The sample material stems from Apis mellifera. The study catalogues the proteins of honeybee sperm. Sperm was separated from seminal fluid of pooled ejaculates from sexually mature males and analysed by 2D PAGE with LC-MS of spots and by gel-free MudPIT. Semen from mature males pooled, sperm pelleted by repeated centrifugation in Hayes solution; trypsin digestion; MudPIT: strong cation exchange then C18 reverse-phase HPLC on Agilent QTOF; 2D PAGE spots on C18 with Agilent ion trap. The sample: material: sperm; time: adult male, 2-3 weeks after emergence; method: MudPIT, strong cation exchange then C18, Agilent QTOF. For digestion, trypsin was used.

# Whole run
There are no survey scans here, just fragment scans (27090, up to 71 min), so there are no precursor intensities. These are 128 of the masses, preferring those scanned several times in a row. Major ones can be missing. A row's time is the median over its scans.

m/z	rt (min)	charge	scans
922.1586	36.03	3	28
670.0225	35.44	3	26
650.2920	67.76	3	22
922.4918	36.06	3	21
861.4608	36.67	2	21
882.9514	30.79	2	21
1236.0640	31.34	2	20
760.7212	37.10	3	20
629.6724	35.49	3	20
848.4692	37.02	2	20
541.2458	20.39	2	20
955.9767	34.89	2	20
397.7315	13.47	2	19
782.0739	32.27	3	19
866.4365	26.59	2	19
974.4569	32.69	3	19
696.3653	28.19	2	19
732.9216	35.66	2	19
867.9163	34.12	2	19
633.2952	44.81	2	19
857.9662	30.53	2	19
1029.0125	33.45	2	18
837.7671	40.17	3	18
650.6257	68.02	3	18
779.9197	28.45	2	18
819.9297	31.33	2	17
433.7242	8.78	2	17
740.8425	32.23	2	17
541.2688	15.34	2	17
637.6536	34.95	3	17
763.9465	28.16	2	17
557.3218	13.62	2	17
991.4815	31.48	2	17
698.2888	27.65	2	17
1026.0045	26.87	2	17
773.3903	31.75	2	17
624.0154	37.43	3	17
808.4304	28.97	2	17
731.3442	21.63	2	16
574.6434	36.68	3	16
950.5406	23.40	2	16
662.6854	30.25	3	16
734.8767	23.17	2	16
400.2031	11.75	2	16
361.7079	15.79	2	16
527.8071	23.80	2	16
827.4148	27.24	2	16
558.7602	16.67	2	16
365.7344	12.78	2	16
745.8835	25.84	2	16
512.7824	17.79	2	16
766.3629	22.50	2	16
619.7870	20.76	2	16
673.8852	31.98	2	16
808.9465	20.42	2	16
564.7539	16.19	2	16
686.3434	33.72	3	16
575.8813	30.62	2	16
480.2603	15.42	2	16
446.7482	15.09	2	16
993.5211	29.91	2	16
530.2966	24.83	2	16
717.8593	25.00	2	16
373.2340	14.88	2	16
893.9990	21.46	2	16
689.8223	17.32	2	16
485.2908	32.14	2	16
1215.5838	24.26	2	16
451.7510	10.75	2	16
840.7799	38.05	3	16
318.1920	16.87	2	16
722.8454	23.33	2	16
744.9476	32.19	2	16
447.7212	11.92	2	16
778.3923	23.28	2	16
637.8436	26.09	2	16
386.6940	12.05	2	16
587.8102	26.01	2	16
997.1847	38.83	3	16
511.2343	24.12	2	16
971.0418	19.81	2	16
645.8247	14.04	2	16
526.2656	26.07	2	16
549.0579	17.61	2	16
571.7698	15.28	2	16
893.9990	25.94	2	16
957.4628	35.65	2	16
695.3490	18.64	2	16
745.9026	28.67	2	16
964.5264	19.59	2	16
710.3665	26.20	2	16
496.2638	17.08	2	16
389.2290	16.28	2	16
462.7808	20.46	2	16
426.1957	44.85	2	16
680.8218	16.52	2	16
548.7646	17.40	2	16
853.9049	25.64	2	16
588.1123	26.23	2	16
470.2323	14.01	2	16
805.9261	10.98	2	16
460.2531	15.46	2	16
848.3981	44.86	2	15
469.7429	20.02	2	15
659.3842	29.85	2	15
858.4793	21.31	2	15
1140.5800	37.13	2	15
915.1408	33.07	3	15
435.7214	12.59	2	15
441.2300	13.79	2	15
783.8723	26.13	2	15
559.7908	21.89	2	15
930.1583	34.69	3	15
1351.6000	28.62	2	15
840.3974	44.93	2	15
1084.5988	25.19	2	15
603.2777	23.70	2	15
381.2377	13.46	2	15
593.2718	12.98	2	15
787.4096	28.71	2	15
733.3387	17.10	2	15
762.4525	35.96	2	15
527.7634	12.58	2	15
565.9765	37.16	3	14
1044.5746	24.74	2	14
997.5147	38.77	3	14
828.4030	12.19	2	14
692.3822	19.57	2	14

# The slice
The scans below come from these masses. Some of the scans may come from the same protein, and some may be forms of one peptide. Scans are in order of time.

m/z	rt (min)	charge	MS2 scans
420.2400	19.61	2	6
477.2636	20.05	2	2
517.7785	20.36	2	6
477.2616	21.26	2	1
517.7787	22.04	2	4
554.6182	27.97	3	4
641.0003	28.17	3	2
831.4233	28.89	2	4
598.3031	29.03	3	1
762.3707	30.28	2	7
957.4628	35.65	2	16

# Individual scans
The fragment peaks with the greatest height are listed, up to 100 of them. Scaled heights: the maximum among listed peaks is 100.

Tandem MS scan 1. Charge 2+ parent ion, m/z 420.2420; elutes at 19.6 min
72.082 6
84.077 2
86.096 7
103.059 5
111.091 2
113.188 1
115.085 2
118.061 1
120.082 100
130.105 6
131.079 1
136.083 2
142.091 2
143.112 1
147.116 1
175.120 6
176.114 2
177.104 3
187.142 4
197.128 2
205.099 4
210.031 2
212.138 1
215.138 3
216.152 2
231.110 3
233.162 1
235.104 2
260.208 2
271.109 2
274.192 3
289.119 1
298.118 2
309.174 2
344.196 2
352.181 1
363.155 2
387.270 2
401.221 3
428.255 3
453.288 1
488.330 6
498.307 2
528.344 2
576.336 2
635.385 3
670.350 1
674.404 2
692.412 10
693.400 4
Fragment annotation: 72.08: imm V | 86.10: imm L/I | 120.08: imm F | 175.12: y1 | 177.10: a2 | 187.14: internal TL-CO | 197.13: internal TL-H2O | 205.10: b2 | 215.14: internal TL | 274.19: y2 | 352.18: b3 | 387.27: y3 | 488.33: y4 | 635.39: y5 | 674.40: y6-H2O | 692.41: y6
Potential peptides:
* FGFTLVR, 99%
Source protein: Uncharacterized protein LOC100578562 (100578562, A0A7M7G9M4)

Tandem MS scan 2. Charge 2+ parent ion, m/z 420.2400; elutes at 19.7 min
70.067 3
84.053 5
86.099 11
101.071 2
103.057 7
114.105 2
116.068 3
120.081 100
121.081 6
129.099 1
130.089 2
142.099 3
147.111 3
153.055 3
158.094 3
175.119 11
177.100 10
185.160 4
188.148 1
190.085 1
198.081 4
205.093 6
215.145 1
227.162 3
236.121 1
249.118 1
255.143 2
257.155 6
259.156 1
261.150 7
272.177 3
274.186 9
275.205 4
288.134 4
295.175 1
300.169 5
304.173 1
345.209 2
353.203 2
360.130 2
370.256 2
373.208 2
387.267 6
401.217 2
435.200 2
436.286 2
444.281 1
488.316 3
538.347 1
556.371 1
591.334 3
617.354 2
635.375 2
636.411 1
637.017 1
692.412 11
Same precursor as scan 1 and at about the same time. Shared peaks include scan 1's b2, y1, y2, y3, y5 and y6.
Fragment annotation: 86.10: imm L/I | 120.08: imm F | 158.09: y1-NH3 | 175.12: y1 | 177.10: a2 | 205.09: b2 | 249.12: internal FT | 257.16: y2-NH3 | 274.19: y2 | 370.26: y3-NH3 | 387.27: y3 | 435.20: b4-H2O | 488.32: y4 | 617.35: y5-H2O | 635.38: y5 | 692.41: y6
Potential peptides:
* FGFTLVR, 99%
Source protein: Uncharacterized protein LOC100578562 (100578562, A0A7M7G9M4)

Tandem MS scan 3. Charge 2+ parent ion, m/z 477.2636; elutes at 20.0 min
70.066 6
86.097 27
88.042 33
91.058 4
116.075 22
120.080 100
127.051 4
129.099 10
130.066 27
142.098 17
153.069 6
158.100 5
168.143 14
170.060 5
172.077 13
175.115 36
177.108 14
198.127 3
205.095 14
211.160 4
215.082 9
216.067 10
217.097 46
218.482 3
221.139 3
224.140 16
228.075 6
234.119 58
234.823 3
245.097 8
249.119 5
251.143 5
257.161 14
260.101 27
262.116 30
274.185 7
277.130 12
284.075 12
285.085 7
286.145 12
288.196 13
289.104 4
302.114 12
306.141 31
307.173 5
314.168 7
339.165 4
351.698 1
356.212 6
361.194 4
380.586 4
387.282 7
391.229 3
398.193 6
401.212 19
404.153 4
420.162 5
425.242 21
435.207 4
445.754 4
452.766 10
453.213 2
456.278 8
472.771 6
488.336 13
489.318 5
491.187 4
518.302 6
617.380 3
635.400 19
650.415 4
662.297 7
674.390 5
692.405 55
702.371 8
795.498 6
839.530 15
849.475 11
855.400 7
Compared with scan 1, this peptide measures about 114.04 Da heavier. Shared peaks include scan 1's y1, y2, y4, y5 and y6.
Fragment annotation: 86.10: imm L/I | 120.08: imm F | 175.12: y1 | 234.12: a2 | 245.10: b2-NH3 | 257.16: y2-NH3 | 262.12: b2 | 274.19: y2 | 302.11: b3-NH3 | 306.14: internal GFT | 387.28: y3 | 453.21: internal FGFT | 488.34: y4 | 617.38: y5-H2O | 635.40: y5 | 674.39: y6-H2O | 692.41: y6
Potential peptides:
* NFGFTLVR, 99%
Source protein: Uncharacterized protein LOC100578562 (100578562, A0A7M7G9M4)

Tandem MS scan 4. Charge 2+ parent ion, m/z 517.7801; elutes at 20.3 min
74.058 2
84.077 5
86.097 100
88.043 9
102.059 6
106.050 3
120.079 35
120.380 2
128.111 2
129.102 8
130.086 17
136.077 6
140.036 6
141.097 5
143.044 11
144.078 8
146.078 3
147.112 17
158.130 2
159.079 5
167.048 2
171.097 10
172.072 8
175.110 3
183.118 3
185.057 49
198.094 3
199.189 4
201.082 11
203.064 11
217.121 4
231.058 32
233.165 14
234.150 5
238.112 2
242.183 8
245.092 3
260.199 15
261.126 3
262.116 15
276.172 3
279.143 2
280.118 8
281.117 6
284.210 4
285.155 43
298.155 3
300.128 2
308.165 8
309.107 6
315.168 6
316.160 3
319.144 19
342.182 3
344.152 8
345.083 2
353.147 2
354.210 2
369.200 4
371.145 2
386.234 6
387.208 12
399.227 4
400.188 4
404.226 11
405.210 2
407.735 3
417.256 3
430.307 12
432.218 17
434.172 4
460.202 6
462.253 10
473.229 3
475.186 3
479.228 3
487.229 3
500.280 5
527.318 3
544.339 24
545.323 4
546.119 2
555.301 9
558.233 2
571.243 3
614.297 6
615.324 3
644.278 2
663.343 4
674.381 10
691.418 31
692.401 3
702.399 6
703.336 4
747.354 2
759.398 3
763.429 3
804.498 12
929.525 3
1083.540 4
Fragment annotation: 86.10: imm L/I | 88.04: a1 | 120.08: imm F | 129.10: y1-H2O | 130.09: y1-NH3 | 144.08: internal NG-CO | 147.11: y1 | 172.07: internal NG | 203.06: a2 | 231.06: b2 | 242.18: y2-H2O | 260.20: y2 | 262.12: internal FN | 285.16: internal NGI | 316.16: a3 | 319.14: internal FNG | 344.15: b3 | 430.31: y4 | 527.32: y5-NH3 | 544.34: y5 | 644.28: b6-H2O | 674.38: y6-NH3 | 691.42: y6 | 804.50: y7
Potential peptides:
* DDLFNGIIK, 99%
Source protein: Uncharacterized protein LOC100578562 (100578562, A0A7M7G9M4)

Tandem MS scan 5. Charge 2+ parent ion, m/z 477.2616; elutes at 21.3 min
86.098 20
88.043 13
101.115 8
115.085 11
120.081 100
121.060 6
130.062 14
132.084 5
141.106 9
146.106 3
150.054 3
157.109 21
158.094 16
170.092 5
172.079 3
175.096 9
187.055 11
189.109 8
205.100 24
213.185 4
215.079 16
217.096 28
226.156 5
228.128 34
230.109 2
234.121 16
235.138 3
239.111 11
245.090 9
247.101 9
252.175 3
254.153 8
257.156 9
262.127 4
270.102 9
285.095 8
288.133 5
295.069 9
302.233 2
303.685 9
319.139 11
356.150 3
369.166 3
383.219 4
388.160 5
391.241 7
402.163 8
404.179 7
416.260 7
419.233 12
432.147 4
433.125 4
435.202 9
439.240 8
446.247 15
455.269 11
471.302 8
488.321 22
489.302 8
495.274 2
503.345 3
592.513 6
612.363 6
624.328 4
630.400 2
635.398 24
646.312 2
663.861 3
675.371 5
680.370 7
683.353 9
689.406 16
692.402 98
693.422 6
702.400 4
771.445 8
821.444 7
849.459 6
Against scan 1, this peptide measures about 114.04 Da heavier. Shared peaks include scan 1's y4, y5 and y6. Moved by the same mass: that scan's b2 to 319.14 (b3 here).
Fragment annotation: 86.10: imm L/I | 120.08: imm F | 157.11: y1-H2O | 158.09: y1-NH3 | 205.10: internal FG | 234.12: a2 | 245.09: b2-NH3 | 257.16: y2-NH3 | 262.13: b2 | 319.14: b3 | 419.23: internal GFTL | 471.30: y4-NH3 | 488.32: y4 | 635.40: y5 | 675.37: y6-NH3 | 692.40: y6 | 821.44: y7-H2O
Potential peptides:
* NFGFTLVR, 60%
* none of these, 40%
Source protein: Uncharacterized protein LOC100578562 (100578562, A0A7M7G9M4), if the peptide is right

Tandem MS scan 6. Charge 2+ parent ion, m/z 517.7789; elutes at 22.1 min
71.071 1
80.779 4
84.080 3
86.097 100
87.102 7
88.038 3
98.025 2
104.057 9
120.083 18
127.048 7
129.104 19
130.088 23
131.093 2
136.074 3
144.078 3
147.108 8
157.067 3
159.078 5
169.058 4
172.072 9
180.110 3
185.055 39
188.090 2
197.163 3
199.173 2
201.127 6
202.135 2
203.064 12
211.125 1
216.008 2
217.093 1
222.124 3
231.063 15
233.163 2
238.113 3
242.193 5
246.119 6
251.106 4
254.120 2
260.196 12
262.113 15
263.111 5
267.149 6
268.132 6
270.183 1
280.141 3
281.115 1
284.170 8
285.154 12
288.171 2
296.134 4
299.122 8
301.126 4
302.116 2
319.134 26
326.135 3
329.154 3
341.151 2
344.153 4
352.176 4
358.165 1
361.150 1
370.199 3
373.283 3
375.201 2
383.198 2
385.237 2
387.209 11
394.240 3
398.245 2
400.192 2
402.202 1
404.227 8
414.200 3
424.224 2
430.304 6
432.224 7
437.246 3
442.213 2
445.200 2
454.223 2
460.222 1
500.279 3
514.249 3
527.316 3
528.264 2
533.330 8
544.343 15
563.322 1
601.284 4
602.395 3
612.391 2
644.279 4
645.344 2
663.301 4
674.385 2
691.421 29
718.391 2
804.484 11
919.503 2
The same precursor as scan 4, but 2 min later. The peaks in common include scan 4's b2, b3, y1, y2, y4, y5, y6 and y7.
Fragment annotation: 84.08: imm K-NH3 | 86.10: imm L/I | 87.10: imm L/I 13C | 88.04: a1 | 120.08: imm F | 129.10: y1-H2O | 130.09: y1-NH3 | 131.09: y1-NH3 13C | 144.08: internal NG-CO | 147.11: y1 | 172.07: internal NG | 203.06: a2 | 231.06: b2 | 260.20: y2 | 262.11: internal FN | 285.15: internal NGI | 326.14: b3-H2O | 344.15: b3 | 373.28: y3 | 375.20: internal LFN | 394.24: y7-NH3++ | 398.25: internal NGII | 430.30: y4 | 432.22: internal LFNG | 527.32: y5-NH3 | 544.34: y5 | 644.28: b6-H2O | 674.39: y6-NH3 | 691.42: y6 | 804.48: y7 | 919.50: y8
Potential peptides:
* DDLFNGIIK, 99%
Source protein: Uncharacterized protein LOC100578562 (100578562, A0A7M7G9M4)

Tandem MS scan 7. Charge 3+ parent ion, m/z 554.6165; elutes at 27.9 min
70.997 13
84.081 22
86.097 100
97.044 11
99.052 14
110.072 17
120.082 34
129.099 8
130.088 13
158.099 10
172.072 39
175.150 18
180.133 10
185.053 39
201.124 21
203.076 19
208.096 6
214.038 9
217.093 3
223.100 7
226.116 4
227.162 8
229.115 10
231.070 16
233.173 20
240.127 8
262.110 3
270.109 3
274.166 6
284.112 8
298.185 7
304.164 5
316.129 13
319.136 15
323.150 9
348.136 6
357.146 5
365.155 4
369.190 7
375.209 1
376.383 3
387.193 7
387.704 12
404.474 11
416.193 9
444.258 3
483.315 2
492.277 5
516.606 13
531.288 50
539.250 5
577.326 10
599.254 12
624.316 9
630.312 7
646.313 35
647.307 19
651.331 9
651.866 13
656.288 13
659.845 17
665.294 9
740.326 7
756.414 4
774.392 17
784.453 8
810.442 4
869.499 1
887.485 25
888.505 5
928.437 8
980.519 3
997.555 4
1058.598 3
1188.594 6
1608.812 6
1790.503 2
Compared with scan 6, the neutral mass is about 627.28 Da heavier. The peaks in common include scan 6's b2. Moved by the same mass: scan 6's y1 to 774.39 (y6 here), y2 to 887.49 (y7 here).
Fragment annotation: 84.08: imm K-NH3 | 86.10: imm L/I | 120.08: imm F | 231.07: b2 | 304.16: y2 | 319.14: internal FNG | 387.70: y6++ | 444.26: y7++ | 492.28: y8-NH3++ | 531.29: y4 | 577.33: y10-H2O++ | 646.31: y5 | 647.31: y5 13C | 651.33: y11-NH3++ | 659.85: y11++ | 756.41: y6-H2O | 774.39: y6 | 869.50: y7-H2O | 887.49: y7
Potential peptides:
* DDLFNGIIKDLNER, 90%
Source protein: Uncharacterized protein LOC100578562 (100578562, A0A7M7G9M4)

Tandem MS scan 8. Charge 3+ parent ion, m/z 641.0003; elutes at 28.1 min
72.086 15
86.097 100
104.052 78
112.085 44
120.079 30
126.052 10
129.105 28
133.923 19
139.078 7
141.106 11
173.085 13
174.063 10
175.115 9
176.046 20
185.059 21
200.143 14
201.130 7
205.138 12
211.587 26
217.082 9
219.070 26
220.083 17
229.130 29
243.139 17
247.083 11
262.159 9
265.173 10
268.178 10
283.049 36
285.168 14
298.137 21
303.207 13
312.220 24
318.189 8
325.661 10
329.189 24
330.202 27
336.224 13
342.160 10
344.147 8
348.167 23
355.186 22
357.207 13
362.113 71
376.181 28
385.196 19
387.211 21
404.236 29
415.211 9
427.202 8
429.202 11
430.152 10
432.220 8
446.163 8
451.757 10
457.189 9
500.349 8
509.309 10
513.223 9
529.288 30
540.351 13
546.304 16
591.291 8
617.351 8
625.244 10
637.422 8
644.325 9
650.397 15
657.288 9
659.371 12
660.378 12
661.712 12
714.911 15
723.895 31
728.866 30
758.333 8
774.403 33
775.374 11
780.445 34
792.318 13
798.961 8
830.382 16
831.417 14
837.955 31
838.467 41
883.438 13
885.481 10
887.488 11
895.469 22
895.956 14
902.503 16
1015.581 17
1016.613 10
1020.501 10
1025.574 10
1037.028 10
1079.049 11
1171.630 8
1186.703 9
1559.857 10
Fragment annotation: 86.10: imm L/I | 104.05: imm M | 112.09: imm R-NH3 | 120.08: imm F | 219.07: a2 | 247.08: b2 | 303.21: y2 | 330.20: y5++ | 344.15: internal DDL | 357.21: internal IKD | 362.11: b3 | 376.18: internal DLF | 415.21: y3-NH3 | 432.22: internal LFNG | 451.76: y7++ | 457.19: b4-H2O | 529.29: y4-NH3 | 546.30: y4 | 650.40: y11++ | 659.37: y5 | 714.91: y12-H2O++ | 723.90: y12++ | 774.40: y6 | 780.45: y13++ | 837.96: y14++ | 838.47: y14++ 13C | 885.48: y7-NH3 | 895.47: y15++ | 895.96: y15++ 13C | 902.50: y7 | 1015.58: y8 | 1559.86: y13
Potential peptides:
* MDDLFNGIIKDLNERK, 99%
Source protein: Uncharacterized protein LOC100578562 (100578562, A0A7M7G9M4)

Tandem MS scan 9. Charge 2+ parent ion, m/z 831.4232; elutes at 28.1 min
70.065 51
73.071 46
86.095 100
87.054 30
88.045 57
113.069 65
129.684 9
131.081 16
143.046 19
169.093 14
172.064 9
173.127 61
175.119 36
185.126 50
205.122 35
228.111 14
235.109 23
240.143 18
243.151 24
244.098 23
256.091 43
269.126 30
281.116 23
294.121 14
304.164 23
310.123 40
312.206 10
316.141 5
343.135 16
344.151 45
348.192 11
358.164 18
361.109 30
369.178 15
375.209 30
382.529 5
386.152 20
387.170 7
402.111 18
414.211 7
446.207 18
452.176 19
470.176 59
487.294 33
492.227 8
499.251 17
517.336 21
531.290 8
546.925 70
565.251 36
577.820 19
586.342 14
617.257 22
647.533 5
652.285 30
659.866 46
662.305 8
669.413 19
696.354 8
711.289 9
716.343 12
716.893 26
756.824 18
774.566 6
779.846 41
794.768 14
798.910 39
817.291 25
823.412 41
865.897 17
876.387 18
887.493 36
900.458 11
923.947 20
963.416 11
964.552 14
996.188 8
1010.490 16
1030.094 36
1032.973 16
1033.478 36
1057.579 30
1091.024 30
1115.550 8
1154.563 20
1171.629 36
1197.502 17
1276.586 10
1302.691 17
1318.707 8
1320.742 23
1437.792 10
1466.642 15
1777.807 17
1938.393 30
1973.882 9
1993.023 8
Same neutral mass as scan 7, in a different charge state and at about the same time. The peaks in common include that scan's y2, y4 and y7.
Fragment annotation: 86.10: imm L/I | 87.05: imm N | 175.12: y1 | 304.16: y2 | 316.14: a3 | 344.15: b3 | 531.29: y4 | 577.82: y10-NH3++ | 586.34: y10++ | 659.87: y11++ | 662.31: b6 | 887.49: y7 | 1057.58: y9 | 1171.63: y10 | 1318.71: y11
Potential peptides:
* DDLFNGIIKDLNER, 99%
Source protein: Uncharacterized protein LOC100578562 (100578562, A0A7M7G9M4)

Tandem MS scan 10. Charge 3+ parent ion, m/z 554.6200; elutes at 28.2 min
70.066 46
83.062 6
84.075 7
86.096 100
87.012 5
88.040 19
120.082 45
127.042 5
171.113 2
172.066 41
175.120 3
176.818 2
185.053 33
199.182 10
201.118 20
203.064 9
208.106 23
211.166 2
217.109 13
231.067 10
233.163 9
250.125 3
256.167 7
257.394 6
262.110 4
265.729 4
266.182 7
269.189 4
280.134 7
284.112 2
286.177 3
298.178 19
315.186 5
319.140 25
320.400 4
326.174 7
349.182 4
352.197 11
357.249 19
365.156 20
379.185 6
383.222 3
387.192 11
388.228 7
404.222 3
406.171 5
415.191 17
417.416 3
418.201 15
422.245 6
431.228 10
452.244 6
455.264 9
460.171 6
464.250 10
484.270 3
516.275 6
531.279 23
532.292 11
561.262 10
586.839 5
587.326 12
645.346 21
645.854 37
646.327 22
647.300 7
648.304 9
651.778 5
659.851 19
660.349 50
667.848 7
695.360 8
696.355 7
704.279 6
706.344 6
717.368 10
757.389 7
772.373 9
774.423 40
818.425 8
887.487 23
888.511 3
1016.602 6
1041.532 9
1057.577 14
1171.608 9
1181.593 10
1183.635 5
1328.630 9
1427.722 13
The same neutral mass as scan 9, at another charge and at about the same time. Shared peaks include scan 9's y1, y4, y7, y9, y10 and y11++.
Fragment annotation: 86.10: imm L/I | 88.04: a1 | 120.08: imm F | 175.12: y1 | 203.06: a2 | 231.07: b2 | 319.14: internal FNG | 379.19: y6-NH3++ | 418.20: y3 | 516.28: y13+++ | 531.28: y4 | 532.29: y4 13C | 646.33: y5 | 659.85: y11++ | 757.39: y6-NH3 | 774.42: y6 | 887.49: y7 | 1057.58: y9 | 1171.61: y10
Potential peptides:
* DDLFNGIIKDLNER, 99%
Source protein: Uncharacterized protein LOC100578562 (100578562, A0A7M7G9M4)

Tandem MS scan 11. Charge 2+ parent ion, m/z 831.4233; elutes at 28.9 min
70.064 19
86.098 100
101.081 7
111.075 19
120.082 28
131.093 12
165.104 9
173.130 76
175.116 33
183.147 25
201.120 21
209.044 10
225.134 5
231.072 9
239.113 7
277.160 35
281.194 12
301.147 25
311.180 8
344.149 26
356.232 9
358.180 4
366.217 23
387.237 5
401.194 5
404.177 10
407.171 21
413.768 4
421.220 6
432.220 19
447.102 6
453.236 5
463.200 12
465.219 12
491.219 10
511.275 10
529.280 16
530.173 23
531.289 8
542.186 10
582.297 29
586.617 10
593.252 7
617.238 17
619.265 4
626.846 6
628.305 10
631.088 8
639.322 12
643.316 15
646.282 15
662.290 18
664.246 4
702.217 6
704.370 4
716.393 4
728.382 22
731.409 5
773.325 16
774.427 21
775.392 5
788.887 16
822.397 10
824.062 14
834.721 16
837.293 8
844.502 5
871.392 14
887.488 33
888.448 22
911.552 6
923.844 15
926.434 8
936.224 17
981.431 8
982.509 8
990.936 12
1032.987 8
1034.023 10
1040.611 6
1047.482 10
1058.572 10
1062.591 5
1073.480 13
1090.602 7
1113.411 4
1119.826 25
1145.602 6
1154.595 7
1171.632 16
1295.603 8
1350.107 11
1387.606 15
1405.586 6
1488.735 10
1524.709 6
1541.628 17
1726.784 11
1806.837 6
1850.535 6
Same precursor as scan 9. The peaks in common include that scan's b3, b6, y1, y4, y7 and y10.
Fragment annotation: 86.10: imm L/I | 120.08: imm F | 175.12: y1 | 344.15: b3 | 401.19: y3-NH3 | 432.22: internal LFNG | 491.22: b4 | 531.29: y4 | 628.31: y5-H2O | 662.29: b6 | 716.39: y12++ | 774.43: y6 | 775.39: b7 | 822.40: precursor-H2O++ | 871.39: b8-NH3 | 887.49: y7 | 888.45: b8 | 1040.61: y9-NH3 | 1154.60: y10-NH3 | 1171.63: y10
Potential peptides:
* DDLFNGIIKDLNER, 99%
Source protein: Uncharacterized protein LOC100578562 (100578562, A0A7M7G9M4)

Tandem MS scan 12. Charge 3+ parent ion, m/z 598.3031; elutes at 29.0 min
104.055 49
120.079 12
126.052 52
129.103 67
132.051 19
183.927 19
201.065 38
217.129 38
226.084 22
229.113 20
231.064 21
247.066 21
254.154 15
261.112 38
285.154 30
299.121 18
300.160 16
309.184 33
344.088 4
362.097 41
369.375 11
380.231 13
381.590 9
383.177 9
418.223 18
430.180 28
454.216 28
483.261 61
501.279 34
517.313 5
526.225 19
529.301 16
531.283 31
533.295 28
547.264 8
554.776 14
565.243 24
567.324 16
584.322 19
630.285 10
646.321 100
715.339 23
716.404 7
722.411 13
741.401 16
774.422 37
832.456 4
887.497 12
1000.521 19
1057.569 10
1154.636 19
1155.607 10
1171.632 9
Relative to scan 8, this peptide measures about 128.09 Da lighter. Shifted by that mass, divided by the ion's charge: scan 8's y5 to 531.28 (y4 here), y6 to 646.32 (y5 here), y7 to 774.42 (y6 here), y8 to 887.50 (y7 here), y13++ to 716.40 (y12++ here).
Fragment annotation: 104.06: imm M | 120.08: imm F | 247.07: b2 | 285.15: internal NGI | 344.09: b3-H2O | 362.10: b3 | 529.30: y9++ | 531.28: y4 | 646.32: y5 | 716.40: y12++ | 774.42: y6 | 887.50: y7 | 1057.57: y9 | 1154.64: y10-NH3 | 1171.63: y10
Potential peptides:
* MDDLFNGIIKDLNER, 99%
Source protein: Uncharacterized protein LOC100578562 (100578562, A0A7M7G9M4)

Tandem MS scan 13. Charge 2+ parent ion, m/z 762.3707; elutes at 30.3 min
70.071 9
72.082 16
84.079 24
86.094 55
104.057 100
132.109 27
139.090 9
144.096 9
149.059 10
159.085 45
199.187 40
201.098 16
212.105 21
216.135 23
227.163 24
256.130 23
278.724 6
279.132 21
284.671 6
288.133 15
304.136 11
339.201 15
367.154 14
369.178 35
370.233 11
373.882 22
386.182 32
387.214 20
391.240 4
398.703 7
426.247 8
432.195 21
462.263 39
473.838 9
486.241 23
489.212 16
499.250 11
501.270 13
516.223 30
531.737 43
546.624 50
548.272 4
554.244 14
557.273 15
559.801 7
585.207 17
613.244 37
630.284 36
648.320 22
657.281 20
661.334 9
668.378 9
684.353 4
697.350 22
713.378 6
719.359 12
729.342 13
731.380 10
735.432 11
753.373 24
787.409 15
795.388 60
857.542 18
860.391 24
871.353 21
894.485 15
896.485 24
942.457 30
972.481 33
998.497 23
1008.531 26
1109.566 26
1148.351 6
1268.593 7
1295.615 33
Fragment annotation: 72.08: imm V | 84.08: imm K-NH3 | 86.09: imm L/I | 104.06: a1 | 201.10: a2 | 391.24: y3 | 462.26: y4 | 516.22: b4 | 613.24: b5-NH3 | 630.28: b5 | 648.32: y6 | 729.34: b6 | 753.37: precursor-H2O++ | 795.39: y7 | 894.49: y8 | 1008.53: y9 | 1109.57: y10 | 1295.62: y11
Potential peptides:
* MPWTNVFDAALMK, 99%
Source protein: Uncharacterized protein LOC100578562 (100578562, A0A7M7G9M4)

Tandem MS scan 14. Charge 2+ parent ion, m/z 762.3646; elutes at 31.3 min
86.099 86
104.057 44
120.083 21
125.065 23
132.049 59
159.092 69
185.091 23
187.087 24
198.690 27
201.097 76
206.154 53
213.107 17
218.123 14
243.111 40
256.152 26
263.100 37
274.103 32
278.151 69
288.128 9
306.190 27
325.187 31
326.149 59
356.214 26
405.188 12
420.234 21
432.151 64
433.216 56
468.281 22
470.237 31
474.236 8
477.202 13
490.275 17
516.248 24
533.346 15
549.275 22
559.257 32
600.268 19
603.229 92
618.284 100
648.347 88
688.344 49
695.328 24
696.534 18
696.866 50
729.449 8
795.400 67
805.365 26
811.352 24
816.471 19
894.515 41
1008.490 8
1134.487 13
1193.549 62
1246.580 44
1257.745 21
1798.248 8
Fragment annotation: 86.10: imm L/I | 104.06: a1 | 120.08: imm F | 159.09: imm W | 201.10: a2 | 278.15: y2 | 648.35: y6 | 688.34: y12-NH3++ | 696.87: y12++ | 795.40: y7 | 1008.49: y9 | 1246.58: b11
Potential peptides:
* MPWTNVFDAALMK, 70%
* none of these, 30%
Source protein: Uncharacterized protein LOC100578562 (100578562, A0A7M7G9M4), if the peptide is right

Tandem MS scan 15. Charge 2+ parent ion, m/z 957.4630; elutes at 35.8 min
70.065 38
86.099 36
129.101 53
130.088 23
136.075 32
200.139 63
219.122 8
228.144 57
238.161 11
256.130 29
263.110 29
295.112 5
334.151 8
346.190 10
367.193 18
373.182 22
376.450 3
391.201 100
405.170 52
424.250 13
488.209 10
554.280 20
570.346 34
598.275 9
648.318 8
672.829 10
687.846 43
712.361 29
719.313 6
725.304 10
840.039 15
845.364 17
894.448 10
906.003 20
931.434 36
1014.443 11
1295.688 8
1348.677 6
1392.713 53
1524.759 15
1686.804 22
Fragment annotation: 70.07: imm P | 86.10: imm L/I | 129.10: y1-H2O | 130.09: y1-NH3 | 136.08: imm Y | 200.14: a2 | 228.14: b2 | 295.11: internal YM | 373.18: b3-H2O | 391.20: b3 | 648.32: y6 | 687.85: y12-H2O++ | 894.45: y8 | 1295.69: y11 | 1392.71: y12 | 1686.80: y14
Potential peptides:
* NLYMPWTNVFDAALMK, 90%
Source protein: Uncharacterized protein LOC100578562 (100578562, A0A7M7G9M4)

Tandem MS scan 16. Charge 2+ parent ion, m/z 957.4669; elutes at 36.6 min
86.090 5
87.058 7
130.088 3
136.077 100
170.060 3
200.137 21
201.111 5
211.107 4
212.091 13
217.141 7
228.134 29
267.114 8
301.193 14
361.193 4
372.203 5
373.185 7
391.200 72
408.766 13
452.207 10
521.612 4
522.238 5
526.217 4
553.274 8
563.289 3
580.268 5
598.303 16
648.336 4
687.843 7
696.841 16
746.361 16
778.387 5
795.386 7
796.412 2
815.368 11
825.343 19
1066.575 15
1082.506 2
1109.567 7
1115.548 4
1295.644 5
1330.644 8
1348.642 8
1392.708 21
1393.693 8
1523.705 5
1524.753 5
Against scan 13, the neutral mass is about 390.19 Da heavier. Shared peaks include that scan's y6, y7, y10 and y11.
Fragment annotation: 87.06: a1 | 130.09: y1-NH3 | 136.08: imm Y | 200.14: a2 | 211.11: b2-NH3 | 228.13: b2 | 373.19: b3-H2O | 391.20: b3 | 522.24: b4 | 598.30: internal PWTNV | 648.34: y6 | 687.84: y12-H2O++ | 696.84: y12++ | 778.39: y7-NH3 | 795.39: y7 | 1109.57: y10 | 1295.64: y11 | 1392.71: y12 | 1393.69: y12 13C | 1523.71: b13
Potential peptides:
* NLYMPWTNVFDAALMK, 99%
Source protein: Uncharacterized protein LOC100578562 (100578562, A0A7M7G9M4)

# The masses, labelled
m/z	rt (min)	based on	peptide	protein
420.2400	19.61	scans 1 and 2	FGFTLVR	Uncharacterized protein LOC100578562 (A0A7M7G9M4)
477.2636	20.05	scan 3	NFGFTLVR	Uncharacterized protein LOC100578562 (A0A7M7G9M4)
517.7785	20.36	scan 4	DDLFNGIIK	Uncharacterized protein LOC100578562 (A0A7M7G9M4)
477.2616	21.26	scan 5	NFGFTLVR (uncertain)	Uncharacterized protein LOC100578562 (A0A7M7G9M4), if the peptide is right
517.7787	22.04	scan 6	DDLFNGIIK	Uncharacterized protein LOC100578562 (A0A7M7G9M4)
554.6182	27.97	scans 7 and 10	DDLFNGIIKDLNER	Uncharacterized protein LOC100578562 (A0A7M7G9M4)
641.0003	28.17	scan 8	MDDLFNGIIKDLNERK	Uncharacterized protein LOC100578562 (A0A7M7G9M4)
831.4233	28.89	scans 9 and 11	DDLFNGIIKDLNER	Uncharacterized protein LOC100578562 (A0A7M7G9M4)
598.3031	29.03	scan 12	MDDLFNGIIKDLNER	Uncharacterized protein LOC100578562 (A0A7M7G9M4)
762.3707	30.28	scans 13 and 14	MPWTNVFDAALMK	Uncharacterized protein LOC100578562 (A0A7M7G9M4)
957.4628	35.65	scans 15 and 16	NLYMPWTNVFDAALMK	Uncharacterized protein LOC100578562 (A0A7M7G9M4)

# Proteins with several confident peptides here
- Scans 1, 2, 3, 4, 6, 7, 8, 9, 10, 11, 12, 13, 15 and 16: 8 peptides of Uncharacterized protein LOC100578562 (100578562, A0A7M7G9M4). These scans cover residues 21-36 and 115-138 of its 352 residues. Scans 5 and 14 may belong here too.